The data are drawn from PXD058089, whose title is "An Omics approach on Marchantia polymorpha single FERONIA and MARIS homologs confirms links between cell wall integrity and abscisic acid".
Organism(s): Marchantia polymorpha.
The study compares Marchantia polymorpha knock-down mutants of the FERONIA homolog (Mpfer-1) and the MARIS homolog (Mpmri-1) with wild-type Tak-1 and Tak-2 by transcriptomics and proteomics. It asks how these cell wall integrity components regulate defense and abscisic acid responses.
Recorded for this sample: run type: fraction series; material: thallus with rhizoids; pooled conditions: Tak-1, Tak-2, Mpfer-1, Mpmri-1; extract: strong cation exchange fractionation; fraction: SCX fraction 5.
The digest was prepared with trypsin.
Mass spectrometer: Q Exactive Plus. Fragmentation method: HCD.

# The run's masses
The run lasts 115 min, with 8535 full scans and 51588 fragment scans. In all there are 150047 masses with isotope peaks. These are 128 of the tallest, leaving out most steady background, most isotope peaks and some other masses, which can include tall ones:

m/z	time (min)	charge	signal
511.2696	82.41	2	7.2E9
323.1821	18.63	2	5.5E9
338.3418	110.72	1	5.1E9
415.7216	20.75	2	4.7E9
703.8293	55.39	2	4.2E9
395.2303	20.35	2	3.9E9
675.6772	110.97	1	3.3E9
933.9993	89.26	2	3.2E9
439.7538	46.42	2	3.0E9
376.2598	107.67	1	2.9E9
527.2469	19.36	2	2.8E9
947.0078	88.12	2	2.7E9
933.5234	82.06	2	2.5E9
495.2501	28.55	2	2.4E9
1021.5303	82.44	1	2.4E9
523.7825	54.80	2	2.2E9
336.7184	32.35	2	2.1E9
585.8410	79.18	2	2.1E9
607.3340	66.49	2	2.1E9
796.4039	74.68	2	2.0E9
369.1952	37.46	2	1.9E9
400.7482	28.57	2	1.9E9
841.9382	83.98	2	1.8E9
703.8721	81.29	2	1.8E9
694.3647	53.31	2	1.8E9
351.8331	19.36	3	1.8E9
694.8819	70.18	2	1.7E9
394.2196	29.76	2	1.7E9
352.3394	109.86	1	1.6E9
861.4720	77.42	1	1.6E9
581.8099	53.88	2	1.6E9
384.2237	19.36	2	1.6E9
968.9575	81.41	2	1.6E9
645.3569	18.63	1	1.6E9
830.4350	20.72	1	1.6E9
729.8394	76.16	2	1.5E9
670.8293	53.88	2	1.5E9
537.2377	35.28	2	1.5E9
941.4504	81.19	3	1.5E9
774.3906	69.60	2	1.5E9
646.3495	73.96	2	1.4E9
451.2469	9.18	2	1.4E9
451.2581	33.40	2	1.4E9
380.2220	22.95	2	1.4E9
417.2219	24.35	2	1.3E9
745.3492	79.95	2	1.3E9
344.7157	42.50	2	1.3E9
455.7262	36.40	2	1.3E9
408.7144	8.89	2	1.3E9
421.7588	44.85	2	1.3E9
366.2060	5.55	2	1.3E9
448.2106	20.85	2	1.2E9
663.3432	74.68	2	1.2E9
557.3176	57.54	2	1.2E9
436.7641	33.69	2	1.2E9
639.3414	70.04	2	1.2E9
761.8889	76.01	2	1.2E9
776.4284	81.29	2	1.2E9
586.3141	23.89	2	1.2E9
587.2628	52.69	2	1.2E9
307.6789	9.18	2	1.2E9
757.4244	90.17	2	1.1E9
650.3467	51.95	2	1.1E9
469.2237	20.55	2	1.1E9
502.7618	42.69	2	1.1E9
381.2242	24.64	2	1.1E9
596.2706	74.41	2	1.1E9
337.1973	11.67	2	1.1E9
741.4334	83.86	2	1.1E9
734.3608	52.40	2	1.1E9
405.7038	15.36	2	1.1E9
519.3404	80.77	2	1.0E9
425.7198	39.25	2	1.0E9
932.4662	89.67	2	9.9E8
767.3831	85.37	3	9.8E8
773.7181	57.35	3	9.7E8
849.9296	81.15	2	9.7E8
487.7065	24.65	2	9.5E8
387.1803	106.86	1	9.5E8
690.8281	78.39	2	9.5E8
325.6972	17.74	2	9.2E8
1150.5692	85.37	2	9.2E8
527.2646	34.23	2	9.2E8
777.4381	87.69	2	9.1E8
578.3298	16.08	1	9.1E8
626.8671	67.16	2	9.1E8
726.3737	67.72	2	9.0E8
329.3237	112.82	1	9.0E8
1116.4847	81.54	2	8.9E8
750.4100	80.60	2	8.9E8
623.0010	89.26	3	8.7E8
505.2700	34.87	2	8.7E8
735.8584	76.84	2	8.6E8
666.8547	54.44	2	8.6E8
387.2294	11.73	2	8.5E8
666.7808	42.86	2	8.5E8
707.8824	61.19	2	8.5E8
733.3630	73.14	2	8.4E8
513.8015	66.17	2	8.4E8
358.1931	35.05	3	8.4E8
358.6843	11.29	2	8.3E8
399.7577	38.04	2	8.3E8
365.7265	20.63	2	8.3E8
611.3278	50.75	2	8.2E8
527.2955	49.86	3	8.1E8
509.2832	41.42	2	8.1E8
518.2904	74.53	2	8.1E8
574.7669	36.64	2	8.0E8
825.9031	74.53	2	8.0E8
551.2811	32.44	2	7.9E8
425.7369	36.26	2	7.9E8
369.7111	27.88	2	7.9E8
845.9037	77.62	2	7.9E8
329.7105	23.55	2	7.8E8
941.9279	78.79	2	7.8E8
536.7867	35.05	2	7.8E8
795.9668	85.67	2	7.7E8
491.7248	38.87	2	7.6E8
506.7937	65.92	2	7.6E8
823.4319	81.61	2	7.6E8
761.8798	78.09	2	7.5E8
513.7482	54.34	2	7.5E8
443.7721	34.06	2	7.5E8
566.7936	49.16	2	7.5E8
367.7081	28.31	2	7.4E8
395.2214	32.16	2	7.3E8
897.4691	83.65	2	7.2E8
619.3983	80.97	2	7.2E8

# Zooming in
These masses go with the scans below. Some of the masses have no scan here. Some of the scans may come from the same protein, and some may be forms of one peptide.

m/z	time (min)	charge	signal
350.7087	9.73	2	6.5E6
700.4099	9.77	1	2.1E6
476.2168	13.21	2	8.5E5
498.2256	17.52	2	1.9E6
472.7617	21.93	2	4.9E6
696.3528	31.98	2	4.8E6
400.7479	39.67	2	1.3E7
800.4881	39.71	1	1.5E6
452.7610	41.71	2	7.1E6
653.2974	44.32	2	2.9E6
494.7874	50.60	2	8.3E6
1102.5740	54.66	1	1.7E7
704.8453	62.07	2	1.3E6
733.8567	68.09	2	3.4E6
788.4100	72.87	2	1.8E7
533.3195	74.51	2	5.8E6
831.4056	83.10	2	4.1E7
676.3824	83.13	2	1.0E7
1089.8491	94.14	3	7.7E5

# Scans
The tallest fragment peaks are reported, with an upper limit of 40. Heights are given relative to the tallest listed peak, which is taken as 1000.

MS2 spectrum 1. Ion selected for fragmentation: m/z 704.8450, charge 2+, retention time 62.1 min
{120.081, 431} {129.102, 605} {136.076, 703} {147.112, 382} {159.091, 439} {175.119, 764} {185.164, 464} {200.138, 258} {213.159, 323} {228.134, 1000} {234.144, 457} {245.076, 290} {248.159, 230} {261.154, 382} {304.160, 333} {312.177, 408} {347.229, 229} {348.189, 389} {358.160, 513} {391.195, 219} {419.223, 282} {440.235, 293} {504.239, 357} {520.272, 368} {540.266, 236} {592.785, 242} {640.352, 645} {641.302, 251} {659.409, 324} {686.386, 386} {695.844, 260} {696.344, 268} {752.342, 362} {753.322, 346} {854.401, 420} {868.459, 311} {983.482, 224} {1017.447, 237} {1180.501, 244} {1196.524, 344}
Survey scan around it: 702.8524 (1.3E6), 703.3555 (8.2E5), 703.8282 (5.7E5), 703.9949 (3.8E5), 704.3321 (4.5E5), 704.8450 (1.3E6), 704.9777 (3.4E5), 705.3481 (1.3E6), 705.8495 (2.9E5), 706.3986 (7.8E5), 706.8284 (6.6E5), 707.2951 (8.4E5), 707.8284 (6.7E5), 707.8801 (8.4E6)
Possible peptides:
1. [Gln->pyro-Glu]-QIGGSDDLSLQHR [firm]
Protein: Nucleoporin Nup133/Nup155-like N-terminal domain-containing protein (AXG93_4031s1120, A0A176WFD6)
Fragment assignments:
175.119 y1
228.134 internal IGG
312.177 y2
440.235 y3
592.785 y11^2+
640.352 y5
868.459 y7
983.482 y8

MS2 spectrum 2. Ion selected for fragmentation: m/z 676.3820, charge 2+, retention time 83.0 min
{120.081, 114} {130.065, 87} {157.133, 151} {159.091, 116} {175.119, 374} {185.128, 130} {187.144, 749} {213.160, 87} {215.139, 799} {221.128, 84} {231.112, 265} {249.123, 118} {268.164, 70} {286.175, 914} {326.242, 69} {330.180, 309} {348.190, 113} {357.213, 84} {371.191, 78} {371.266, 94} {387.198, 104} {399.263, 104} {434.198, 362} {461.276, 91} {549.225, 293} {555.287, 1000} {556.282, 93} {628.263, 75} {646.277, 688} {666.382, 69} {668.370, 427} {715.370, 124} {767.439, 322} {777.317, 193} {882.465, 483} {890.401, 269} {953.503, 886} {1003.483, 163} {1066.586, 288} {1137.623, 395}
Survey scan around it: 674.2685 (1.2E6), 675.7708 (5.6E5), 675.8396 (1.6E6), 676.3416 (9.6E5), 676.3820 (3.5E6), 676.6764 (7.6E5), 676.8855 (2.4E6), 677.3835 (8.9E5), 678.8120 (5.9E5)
Possible peptides:
1. TLAIADVLPAPDR [firm]
Protein: Nucleoporin Nup133/Nup155-like N-terminal domain-containing protein (AXG93_4031s1120, A0A176WFD6)
Fragment assignments:
157.133 internal LA-28
175.119 y1
185.128 internal LA
187.144 a2
213.160 internal VL
215.139 b2
268.164 b3-18
286.175 b3
371.191 internal AIAD
371.266 a4
387.198 y3
399.263 b4
555.287 y5
666.382 b7-18
668.370 y6
767.439 y7
882.465 y8
953.503 y9
1066.586 y10
1137.623 y11

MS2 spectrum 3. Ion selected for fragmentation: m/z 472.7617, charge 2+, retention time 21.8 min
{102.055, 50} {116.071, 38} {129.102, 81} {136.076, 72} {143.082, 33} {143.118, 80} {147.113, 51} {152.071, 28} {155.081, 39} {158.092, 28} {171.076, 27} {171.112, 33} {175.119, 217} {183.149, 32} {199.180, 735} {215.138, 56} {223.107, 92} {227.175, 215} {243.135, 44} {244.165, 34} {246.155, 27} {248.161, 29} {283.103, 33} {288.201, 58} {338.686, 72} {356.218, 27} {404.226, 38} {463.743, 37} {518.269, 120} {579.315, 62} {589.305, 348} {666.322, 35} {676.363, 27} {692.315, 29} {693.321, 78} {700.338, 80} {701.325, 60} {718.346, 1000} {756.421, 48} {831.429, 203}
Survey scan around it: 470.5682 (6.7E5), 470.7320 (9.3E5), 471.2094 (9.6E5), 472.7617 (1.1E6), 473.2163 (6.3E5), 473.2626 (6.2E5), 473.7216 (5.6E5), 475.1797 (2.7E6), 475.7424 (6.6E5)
Possible peptides:
1. LLEANTQR [firm]
Protein: Nucleoporin Nup133/Nup155-like N-terminal domain-containing protein (AXG93_4031s1120, A0A176WFD6)
Fragment assignments:
102.055 Imm-E
158.092 y1-17
175.119 y1
199.180 a2
215.138 internal LE-28
227.175 b2
243.135 internal LE
356.218 b3
404.226 y3
518.269 y4
589.305 y5
700.338 y6-18
701.325 y6-17
718.346 y6
831.429 y7

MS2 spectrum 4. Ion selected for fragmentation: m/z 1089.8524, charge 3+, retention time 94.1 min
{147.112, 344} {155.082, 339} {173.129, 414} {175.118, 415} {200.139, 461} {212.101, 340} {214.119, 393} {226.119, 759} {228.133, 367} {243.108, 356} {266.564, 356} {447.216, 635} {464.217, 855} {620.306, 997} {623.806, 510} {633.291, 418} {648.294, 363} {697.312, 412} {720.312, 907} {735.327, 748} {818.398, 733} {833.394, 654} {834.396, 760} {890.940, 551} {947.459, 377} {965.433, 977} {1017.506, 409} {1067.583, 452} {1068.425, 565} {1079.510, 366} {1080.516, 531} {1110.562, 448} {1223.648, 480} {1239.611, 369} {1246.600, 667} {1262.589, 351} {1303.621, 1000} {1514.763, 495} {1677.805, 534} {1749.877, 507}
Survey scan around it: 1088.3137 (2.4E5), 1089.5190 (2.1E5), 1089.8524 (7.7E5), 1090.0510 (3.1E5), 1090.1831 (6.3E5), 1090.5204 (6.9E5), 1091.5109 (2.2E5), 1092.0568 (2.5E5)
Possible peptides:
1. TM[Oxidation]QTAVGIFGGEDIVNGADAGPALMVDGVGMEK isolated at M+1 [fair]
2. TM[Oxidation]QTAVGIFGGEDIVN[Deamidated]GADAGPALMVDGVGMEK [speculative]
Protein: Phosphoglycerate mutase-like protein (Mp_7g10690, A0AAF6BY64)
Fragment assignments for the leading candidate:
147.112 y1
155.082 internal GP
214.119 internal VN
226.119 internal AGP
228.133 internal AVG
243.108 internal NGA
464.217 y4
620.306 y6
623.806 y12^2+
648.294 b6
735.327 y7
818.398 b8
834.396 y8
947.459 b9-18
965.433 y9
1079.510 b11
1080.516 b11 isotope
1246.600 y12
1303.621 y13

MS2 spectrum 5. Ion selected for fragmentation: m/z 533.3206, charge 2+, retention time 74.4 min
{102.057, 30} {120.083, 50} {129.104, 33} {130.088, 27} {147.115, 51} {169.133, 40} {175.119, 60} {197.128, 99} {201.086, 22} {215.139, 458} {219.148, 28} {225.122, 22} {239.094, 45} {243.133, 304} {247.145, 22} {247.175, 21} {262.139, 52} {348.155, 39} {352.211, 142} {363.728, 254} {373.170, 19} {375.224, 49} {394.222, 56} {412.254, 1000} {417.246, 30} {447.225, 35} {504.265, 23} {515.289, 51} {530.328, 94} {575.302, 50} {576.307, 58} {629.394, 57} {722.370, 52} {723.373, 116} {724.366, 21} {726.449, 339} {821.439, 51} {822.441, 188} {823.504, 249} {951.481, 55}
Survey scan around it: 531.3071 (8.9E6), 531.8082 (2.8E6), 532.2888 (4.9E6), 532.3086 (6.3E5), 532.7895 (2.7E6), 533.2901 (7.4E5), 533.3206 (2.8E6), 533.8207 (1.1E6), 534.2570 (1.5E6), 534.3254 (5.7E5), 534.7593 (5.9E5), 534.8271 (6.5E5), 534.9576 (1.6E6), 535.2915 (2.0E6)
Possible peptides:
1. ELPPVLIER [firm]
Protein: Nucleoporin Nup133/Nup155-like N-terminal domain-containing protein (AXG93_4031s1120, A0A176WFD6)
Fragment assignments:
169.133 internal PV-28
175.119 y1
197.128 internal PV
215.139 a2
225.122 b2-18
243.133 b2
363.728 y6^2+
412.254 y7^2+
417.246 y3
530.328 y4
629.394 y5
726.449 y6
823.504 y7

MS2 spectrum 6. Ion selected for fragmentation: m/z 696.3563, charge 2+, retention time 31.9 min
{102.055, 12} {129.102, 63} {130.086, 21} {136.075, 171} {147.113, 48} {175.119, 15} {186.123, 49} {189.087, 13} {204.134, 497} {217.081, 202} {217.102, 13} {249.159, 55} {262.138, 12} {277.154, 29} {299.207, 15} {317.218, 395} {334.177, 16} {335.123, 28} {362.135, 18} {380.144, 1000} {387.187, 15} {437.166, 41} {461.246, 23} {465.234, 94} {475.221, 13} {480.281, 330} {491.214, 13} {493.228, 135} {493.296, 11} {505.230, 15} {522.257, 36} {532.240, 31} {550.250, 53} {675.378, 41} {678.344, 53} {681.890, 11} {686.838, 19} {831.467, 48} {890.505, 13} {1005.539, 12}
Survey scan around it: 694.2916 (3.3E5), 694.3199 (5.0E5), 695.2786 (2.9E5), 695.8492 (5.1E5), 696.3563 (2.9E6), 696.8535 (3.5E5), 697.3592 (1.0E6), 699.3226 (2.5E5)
Possible peptides:
1. TTNNEGVTIASQR isolated at M+1 [tentative]
2. THSRAKYIDDGK isolated at M+1 [speculative]
Protein: Phosphatidylinositol-3,4,5-trisphosphate 3-phosphatase (AXG93_2097s1050, A0A176W162), if the peptide is right
Fragment assignments for the leading candidate:
102.055 Imm-E
175.119 y1
461.246 y4
675.378 y6
686.838 parent-18^2+
831.467 y8

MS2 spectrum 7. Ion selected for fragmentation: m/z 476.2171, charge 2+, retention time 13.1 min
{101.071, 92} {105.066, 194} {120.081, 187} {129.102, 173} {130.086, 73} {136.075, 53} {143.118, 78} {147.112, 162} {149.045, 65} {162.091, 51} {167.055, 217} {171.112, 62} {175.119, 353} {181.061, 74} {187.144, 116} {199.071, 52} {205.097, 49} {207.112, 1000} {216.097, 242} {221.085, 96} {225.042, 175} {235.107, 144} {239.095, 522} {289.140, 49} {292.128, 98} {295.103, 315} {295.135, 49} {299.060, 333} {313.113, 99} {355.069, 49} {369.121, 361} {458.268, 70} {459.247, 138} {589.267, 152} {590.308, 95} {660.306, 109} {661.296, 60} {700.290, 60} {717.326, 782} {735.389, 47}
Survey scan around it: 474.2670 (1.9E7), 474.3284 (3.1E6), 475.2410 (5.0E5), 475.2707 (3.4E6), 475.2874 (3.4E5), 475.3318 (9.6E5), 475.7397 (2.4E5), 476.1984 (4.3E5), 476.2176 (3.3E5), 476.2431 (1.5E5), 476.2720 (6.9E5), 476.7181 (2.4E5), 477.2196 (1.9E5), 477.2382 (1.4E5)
Possible peptides:
1. SFGANGQDR [fair]
Protein: Nucleoporin Nup133/Nup155-like N-terminal domain-containing protein (AXG93_4031s1120, A0A176WFD6), if the peptide is right
Fragment assignments:
101.071 Imm-Q
120.081 Imm-F
175.119 y1
205.097 internal FG
207.112 a2
235.107 b2
292.128 b3
295.135 y5^2+
589.267 y5
660.306 y6
717.326 y7

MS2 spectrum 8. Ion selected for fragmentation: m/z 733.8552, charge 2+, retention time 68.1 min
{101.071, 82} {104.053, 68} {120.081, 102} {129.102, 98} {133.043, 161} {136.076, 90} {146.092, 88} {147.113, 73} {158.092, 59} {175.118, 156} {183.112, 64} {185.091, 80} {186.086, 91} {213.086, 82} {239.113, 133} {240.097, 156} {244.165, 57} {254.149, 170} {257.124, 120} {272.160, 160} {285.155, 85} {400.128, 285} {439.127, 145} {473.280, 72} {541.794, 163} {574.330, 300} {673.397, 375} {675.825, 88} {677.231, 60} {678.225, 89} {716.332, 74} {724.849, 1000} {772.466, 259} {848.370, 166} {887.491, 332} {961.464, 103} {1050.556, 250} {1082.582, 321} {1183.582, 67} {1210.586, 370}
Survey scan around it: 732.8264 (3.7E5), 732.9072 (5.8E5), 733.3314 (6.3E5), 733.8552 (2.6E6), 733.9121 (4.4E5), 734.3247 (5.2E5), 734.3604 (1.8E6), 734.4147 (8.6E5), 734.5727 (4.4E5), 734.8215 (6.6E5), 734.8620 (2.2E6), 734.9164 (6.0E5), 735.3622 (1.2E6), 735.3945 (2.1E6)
Possible peptides:
1. QQC[Carbamidomethyl]YDVVTNALR [firm]
Protein: Nucleoporin Nup133/Nup155-like N-terminal domain-containing protein (AXG93_4031s1120, A0A176WFD6)
Fragment assignments:
101.071 a1
133.043 Imm-C(cam)
136.076 Imm-Y
158.092 y1-17
175.118 y1
186.086 internal NA
239.113 b2-18
240.097 b2-17
257.124 b2
400.128 b3-17
439.127 internal C[Carbamidomethyl]YD
473.280 y4
574.330 y5
673.397 y6
677.231 b5-18
724.849 parent-18^2+
772.466 y7
887.491 y8
1050.556 y9
1210.586 y10

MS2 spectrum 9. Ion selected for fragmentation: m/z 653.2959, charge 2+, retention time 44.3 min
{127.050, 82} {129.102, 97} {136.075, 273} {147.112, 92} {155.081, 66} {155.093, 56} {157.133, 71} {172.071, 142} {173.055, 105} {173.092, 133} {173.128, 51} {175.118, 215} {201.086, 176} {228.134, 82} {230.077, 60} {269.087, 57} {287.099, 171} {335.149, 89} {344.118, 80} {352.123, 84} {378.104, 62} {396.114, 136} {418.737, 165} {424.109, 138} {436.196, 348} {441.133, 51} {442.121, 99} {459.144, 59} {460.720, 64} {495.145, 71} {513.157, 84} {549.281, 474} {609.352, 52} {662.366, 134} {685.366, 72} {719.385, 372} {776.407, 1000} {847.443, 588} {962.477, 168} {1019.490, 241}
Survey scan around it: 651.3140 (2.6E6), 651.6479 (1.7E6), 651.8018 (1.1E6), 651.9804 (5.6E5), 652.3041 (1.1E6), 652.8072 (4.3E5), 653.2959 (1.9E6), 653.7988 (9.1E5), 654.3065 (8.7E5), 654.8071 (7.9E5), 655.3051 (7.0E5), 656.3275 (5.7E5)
Possible peptides:
1. GDNGDAGGILTC[Carbamidomethyl]R [firm]
Protein: Nucleoporin Nup133/Nup155-like N-terminal domain-containing protein (AXG93_4031s1120, A0A176WFD6)
Fragment assignments:
172.071 internal NG
173.055 b2
175.118 y1
228.134 internal GGI
230.077 internal DN
269.087 b3-18
287.099 b3
335.149 y2
344.118 b4
436.196 y3
441.133 b5-18
442.121 b5-17
459.144 b5
513.157 b6-17
549.281 y4
662.366 y5
719.385 y6
776.407 y7
847.443 y8
962.477 y9
1019.490 y10

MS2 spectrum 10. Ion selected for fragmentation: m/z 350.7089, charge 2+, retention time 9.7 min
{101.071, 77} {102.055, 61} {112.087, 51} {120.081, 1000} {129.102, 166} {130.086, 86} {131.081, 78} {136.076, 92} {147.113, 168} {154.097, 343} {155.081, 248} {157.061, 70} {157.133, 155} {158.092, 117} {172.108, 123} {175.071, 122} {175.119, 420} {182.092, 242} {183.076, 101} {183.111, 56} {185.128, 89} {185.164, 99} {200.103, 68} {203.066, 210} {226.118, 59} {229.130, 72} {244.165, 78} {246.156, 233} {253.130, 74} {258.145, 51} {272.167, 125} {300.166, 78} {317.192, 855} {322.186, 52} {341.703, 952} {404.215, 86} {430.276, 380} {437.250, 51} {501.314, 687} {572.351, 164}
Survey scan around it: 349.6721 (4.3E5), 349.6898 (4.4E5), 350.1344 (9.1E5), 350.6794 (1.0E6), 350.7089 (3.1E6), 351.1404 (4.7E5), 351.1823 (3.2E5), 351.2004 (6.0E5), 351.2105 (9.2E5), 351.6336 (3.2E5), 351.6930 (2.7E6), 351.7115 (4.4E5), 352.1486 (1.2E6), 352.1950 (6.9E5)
Possible peptides:
1. QAALAAR [firm]
Protein: Nucleoporin Nup133/Nup155-like N-terminal domain-containing protein (AXG93_4031s1120, A0A176WFD6)
Fragment assignments:
101.071 a1
112.087 Imm-R-17
157.133 internal AL-28
158.092 y1-17
172.108 a2
175.119 y1
182.092 b2-18
183.076 b2-17
185.128 internal AL
200.103 b2
229.130 y2-17
246.156 y2
253.130 b3-18
300.166 y3-17
317.192 y3
341.703 parent-18^2+
430.276 y4
437.250 b5-18
501.314 y5
572.351 y6

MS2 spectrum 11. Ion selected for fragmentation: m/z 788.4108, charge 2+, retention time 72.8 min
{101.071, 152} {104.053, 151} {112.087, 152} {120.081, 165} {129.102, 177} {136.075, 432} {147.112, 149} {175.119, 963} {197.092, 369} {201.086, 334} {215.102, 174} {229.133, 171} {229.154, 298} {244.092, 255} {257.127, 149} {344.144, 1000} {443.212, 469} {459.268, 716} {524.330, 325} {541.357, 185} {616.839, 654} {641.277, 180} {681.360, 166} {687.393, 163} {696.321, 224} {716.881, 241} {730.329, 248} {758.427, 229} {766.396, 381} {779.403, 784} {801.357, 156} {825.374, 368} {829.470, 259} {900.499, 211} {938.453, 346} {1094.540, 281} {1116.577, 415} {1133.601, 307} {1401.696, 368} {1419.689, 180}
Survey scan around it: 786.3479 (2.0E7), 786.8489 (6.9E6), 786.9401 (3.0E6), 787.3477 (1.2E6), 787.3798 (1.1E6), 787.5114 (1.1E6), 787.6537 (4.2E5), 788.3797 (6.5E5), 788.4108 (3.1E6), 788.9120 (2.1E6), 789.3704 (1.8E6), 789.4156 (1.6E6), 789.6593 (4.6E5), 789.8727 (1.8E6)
Possible peptides:
1. [Acetyl]-TAEVSEAAAYPLRR [firm]
Protein: Phosphoglycerate mutase-like protein (Mp_7g10690, A0AAF6BY64)
Fragment assignments:
112.087 Imm-R-17
136.075 Imm-Y
175.119 y1
197.092 b2-18
201.086 internal AE
215.102 b2
344.144 b3
443.212 b4
459.268 y8^2+
524.330 y4-17
541.357 y4
616.839 y11^2+
641.277 b6-18
681.360 y12^2+
687.393 y5-17
716.881 y13^2+
730.329 b7
758.427 y6-17
779.403 parent-18^2+
801.357 b8
829.470 y7-17
900.499 y8-17
1116.577 y10-17
1133.601 y10
1401.696 b13

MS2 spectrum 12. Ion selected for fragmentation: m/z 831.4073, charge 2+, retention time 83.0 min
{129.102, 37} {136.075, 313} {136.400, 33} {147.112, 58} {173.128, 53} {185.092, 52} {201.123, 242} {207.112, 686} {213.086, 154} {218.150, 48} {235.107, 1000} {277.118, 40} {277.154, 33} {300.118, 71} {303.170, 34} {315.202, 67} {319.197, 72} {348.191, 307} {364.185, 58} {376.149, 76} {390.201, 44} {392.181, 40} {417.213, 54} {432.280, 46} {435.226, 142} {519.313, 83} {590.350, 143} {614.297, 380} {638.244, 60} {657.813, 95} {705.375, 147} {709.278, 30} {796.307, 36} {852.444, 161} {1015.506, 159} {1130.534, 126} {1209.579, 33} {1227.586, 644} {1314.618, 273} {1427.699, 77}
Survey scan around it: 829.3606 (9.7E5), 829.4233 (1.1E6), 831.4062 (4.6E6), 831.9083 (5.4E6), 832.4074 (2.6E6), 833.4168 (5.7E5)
Possible peptides:
1. AYLSPDYFDASLTAK [firm]
Protein: Phosphoglycerate mutase-like protein (Mp_7g10690, A0AAF6BY64)
Fragment assignments:
129.102 y1-18
136.075 Imm-Y
147.112 y1
185.092 internal SP
201.123 y2-17
207.112 a2
213.086 internal PD
218.150 y2
235.107 b2
277.154 internal YL
300.118 internal SPD
319.197 y3
348.191 b3
364.185 internal YLS
376.149 internal PDY
417.213 b4-18
432.280 y4
435.226 b4
519.313 y5
590.350 y6
614.297 y11^2+
638.244 internal PDYFD
657.813 y12^2+
705.375 y7
709.278 internal PDYFDA
852.444 y8
1015.506 y9
1130.534 y10
1209.579 y11-18
1227.586 y11
1314.618 y12
1427.699 y13

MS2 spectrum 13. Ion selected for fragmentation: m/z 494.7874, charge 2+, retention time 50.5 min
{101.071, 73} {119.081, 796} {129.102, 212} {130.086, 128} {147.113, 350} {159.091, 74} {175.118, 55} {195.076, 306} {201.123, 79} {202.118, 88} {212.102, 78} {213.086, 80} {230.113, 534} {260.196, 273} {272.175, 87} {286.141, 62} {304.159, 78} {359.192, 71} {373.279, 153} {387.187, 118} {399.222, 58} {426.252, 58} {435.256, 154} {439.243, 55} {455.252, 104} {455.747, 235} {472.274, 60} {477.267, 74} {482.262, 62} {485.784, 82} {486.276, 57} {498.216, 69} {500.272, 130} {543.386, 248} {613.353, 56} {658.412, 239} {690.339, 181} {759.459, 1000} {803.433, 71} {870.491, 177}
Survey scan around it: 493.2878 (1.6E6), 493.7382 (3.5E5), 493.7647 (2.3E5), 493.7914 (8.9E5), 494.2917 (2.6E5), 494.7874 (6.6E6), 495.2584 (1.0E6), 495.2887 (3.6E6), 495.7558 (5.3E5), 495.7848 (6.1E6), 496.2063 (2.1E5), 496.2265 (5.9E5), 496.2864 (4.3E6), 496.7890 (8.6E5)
Possible peptides:
1. TQTDGLLLK [firm]
Protein: Nucleoporin Nup133/Nup155-like N-terminal domain-containing protein (AXG93_4031s1120, A0A176WFD6)
Fragment assignments:
101.071 Imm-Q
129.102 y1-18
130.086 y1-17
147.113 y1
202.118 a2
212.102 b2-18
213.086 b2-17
230.113 b2
260.196 y2
286.141 internal DGL
373.279 y3
387.187 internal TDGL
399.222 internal DGLL
435.256 y8-18^2+
485.784 parent-18^2+
486.276 parent-17^2+
543.386 y5
658.412 y6
759.459 y7
870.491 y8-17

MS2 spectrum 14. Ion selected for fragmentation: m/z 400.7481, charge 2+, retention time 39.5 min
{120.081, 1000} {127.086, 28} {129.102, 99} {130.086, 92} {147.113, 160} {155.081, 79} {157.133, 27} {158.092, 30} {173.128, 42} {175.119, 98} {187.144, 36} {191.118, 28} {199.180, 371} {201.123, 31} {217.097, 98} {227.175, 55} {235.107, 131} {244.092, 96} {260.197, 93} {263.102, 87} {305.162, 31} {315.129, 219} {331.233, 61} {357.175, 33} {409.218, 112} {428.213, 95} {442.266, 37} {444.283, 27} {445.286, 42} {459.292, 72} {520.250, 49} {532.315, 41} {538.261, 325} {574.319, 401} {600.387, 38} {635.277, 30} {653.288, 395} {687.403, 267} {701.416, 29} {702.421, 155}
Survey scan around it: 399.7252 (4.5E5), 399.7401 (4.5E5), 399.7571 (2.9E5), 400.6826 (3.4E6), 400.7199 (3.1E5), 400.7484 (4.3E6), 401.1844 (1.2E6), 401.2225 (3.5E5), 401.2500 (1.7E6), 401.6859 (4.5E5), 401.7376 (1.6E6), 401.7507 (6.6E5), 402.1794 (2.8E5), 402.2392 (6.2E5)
Possible peptides:
1. LLDQAIK [firm]
Protein: Nucleoporin Nup133/Nup155-like N-terminal domain-containing protein (AXG93_4031s1120, A0A176WFD6)
Fragment assignments:
129.102 y1-18
130.086 y1-17
147.113 y1
199.180 a2
227.175 b2
260.197 y2
315.129 internal DQA
331.233 y3
357.175 internal LDQ
428.213 internal LDQA
442.266 y4-17
459.292 y4
574.319 y5
687.403 y6

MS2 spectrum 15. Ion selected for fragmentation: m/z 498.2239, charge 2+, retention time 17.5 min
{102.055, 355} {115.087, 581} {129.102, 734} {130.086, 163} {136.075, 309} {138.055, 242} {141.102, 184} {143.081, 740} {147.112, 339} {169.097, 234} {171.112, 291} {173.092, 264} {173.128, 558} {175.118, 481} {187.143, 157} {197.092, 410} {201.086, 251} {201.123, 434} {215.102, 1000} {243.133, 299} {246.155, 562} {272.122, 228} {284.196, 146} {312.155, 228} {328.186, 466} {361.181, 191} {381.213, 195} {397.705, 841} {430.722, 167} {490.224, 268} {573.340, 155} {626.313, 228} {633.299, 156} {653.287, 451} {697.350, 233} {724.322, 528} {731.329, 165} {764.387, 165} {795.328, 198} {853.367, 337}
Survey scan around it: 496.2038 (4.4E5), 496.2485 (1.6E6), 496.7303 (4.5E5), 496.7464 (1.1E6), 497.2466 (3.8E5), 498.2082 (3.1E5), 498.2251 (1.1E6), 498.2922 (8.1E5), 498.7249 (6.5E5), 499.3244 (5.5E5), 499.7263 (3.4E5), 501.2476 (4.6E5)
Possible peptides:
1. AAEAYEDAR [firm]
Protein: Nucleoporin Nup133/Nup155-like N-terminal domain-containing protein (AXG93_4031s1120, A0A176WFD6)
Fragment assignments:
102.055 Imm-E
115.087 a2
136.075 Imm-Y
143.081 b2
175.118 y1
246.155 y2
272.122 b3
361.181 y3
490.224 y4
653.287 y5
724.322 y6
853.367 y7

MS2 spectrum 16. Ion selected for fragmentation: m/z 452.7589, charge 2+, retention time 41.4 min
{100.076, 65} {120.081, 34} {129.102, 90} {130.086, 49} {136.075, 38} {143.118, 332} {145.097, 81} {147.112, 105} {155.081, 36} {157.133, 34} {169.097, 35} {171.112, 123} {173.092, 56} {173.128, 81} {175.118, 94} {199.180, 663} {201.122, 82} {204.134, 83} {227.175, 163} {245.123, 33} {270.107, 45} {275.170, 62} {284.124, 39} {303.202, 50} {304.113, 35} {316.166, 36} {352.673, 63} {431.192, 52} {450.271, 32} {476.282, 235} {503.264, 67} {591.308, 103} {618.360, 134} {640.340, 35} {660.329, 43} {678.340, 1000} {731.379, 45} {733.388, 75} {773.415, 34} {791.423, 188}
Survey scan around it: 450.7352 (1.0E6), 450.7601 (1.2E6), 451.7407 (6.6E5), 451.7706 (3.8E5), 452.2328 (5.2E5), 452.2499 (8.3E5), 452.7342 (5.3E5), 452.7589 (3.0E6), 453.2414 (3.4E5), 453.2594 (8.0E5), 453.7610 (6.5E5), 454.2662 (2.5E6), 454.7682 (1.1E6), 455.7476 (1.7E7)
Possible peptides:
1. LLSDTISR [good]
Protein: Nucleoporin Nup133/Nup155-like N-terminal domain-containing protein (AXG93_4031s1120, A0A176WFD6)
Fragment assignments:
173.128 internal LS-28
175.118 y1
199.180 a2
201.122 internal LS
227.175 b2
245.123 y2-17
304.113 internal SDT
476.282 y4
591.308 y5
660.329 y6-18
678.340 y6
773.415 y7-18
791.423 y7

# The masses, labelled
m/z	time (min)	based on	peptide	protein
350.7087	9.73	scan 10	QAALAAR	Nucleoporin Nup133/Nup155-like N-terminal domain-containing protein (A0A176WFD6)
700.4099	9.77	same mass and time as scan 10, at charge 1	QAALAAR	Nucleoporin Nup133/Nup155-like N-terminal domain-containing protein (A0A176WFD6)
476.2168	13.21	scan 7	SFGANGQDR (uncertain)	Nucleoporin Nup133/Nup155-like N-terminal domain-containing protein (A0A176WFD6), if the peptide is right
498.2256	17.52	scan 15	AAEAYEDAR	Nucleoporin Nup133/Nup155-like N-terminal domain-containing protein (A0A176WFD6)
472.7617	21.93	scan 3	LLEANTQR	Nucleoporin Nup133/Nup155-like N-terminal domain-containing protein (A0A176WFD6)
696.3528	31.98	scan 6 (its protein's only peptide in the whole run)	TTNNEGVTIASQR isolated at M+1 (only a guess)	Phosphatidylinositol-3,4,5-trisphosphate 3-phosphatase (A0A176W162), if the peptide is right (rests on one peptide)
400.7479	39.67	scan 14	LLDQAIK	Nucleoporin Nup133/Nup155-like N-terminal domain-containing protein (A0A176WFD6)
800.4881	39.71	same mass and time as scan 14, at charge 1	LLDQAIK	Nucleoporin Nup133/Nup155-like N-terminal domain-containing protein (A0A176WFD6)
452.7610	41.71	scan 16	LLSDTISR	Nucleoporin Nup133/Nup155-like N-terminal domain-containing protein (A0A176WFD6)
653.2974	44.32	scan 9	GDNGDAGGILTC[Carbamidomethyl]R	Nucleoporin Nup133/Nup155-like N-terminal domain-containing protein (A0A176WFD6)
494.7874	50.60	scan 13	TQTDGLLLK	Nucleoporin Nup133/Nup155-like N-terminal domain-containing protein (A0A176WFD6)
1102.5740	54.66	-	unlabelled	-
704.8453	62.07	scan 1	[Gln->pyro-Glu]-QIGGSDDLSLQHR	Nucleoporin Nup133/Nup155-like N-terminal domain-containing protein (A0A176WFD6)
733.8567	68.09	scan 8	QQC[Carbamidomethyl]YDVVTNALR	Nucleoporin Nup133/Nup155-like N-terminal domain-containing protein (A0A176WFD6)
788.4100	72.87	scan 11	[Acetyl]-TAEVSEAAAYPLRR	Phosphoglycerate mutase-like protein (A0AAF6BY64)
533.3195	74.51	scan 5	ELPPVLIER	Nucleoporin Nup133/Nup155-like N-terminal domain-containing protein (A0A176WFD6)
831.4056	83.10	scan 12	AYLSPDYFDASLTAK	Phosphoglycerate mutase-like protein (A0AAF6BY64)
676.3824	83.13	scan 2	TLAIADVLPAPDR	Nucleoporin Nup133/Nup155-like N-terminal domain-containing protein (A0A176WFD6)
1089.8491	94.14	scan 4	TM[Oxidation]QTAVGIFGGEDIVNGADAGPALMVDGVGMEK isolated at M+1 (uncertain)	Phosphoglycerate mutase-like protein (A0AAF6BY64)

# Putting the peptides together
- Scans 1, 2, 3, 5, 8, 9, 10, 13, 14, 15 and 16: 11 peptides of Nucleoporin Nup133/Nup155-like N-terminal domain-containing protein (AXG93_4031s1120, A0A176WFD6). These scans cover residues 18-25, 66-74, 407-415, 484-496, 568-575, 617-625, 696-708, 996-1014, 1162-1174 and 1323-1329 of its 1510 residues. Scan 7 may belong here too.
- Scans 4, 11 and 12: 3 peptides of Phosphoglycerate mutase-like protein (Mp_7g10690, A0AAF6BY64). These scans cover residues 73-86, 110-124 and 156-188 of its 350 residues.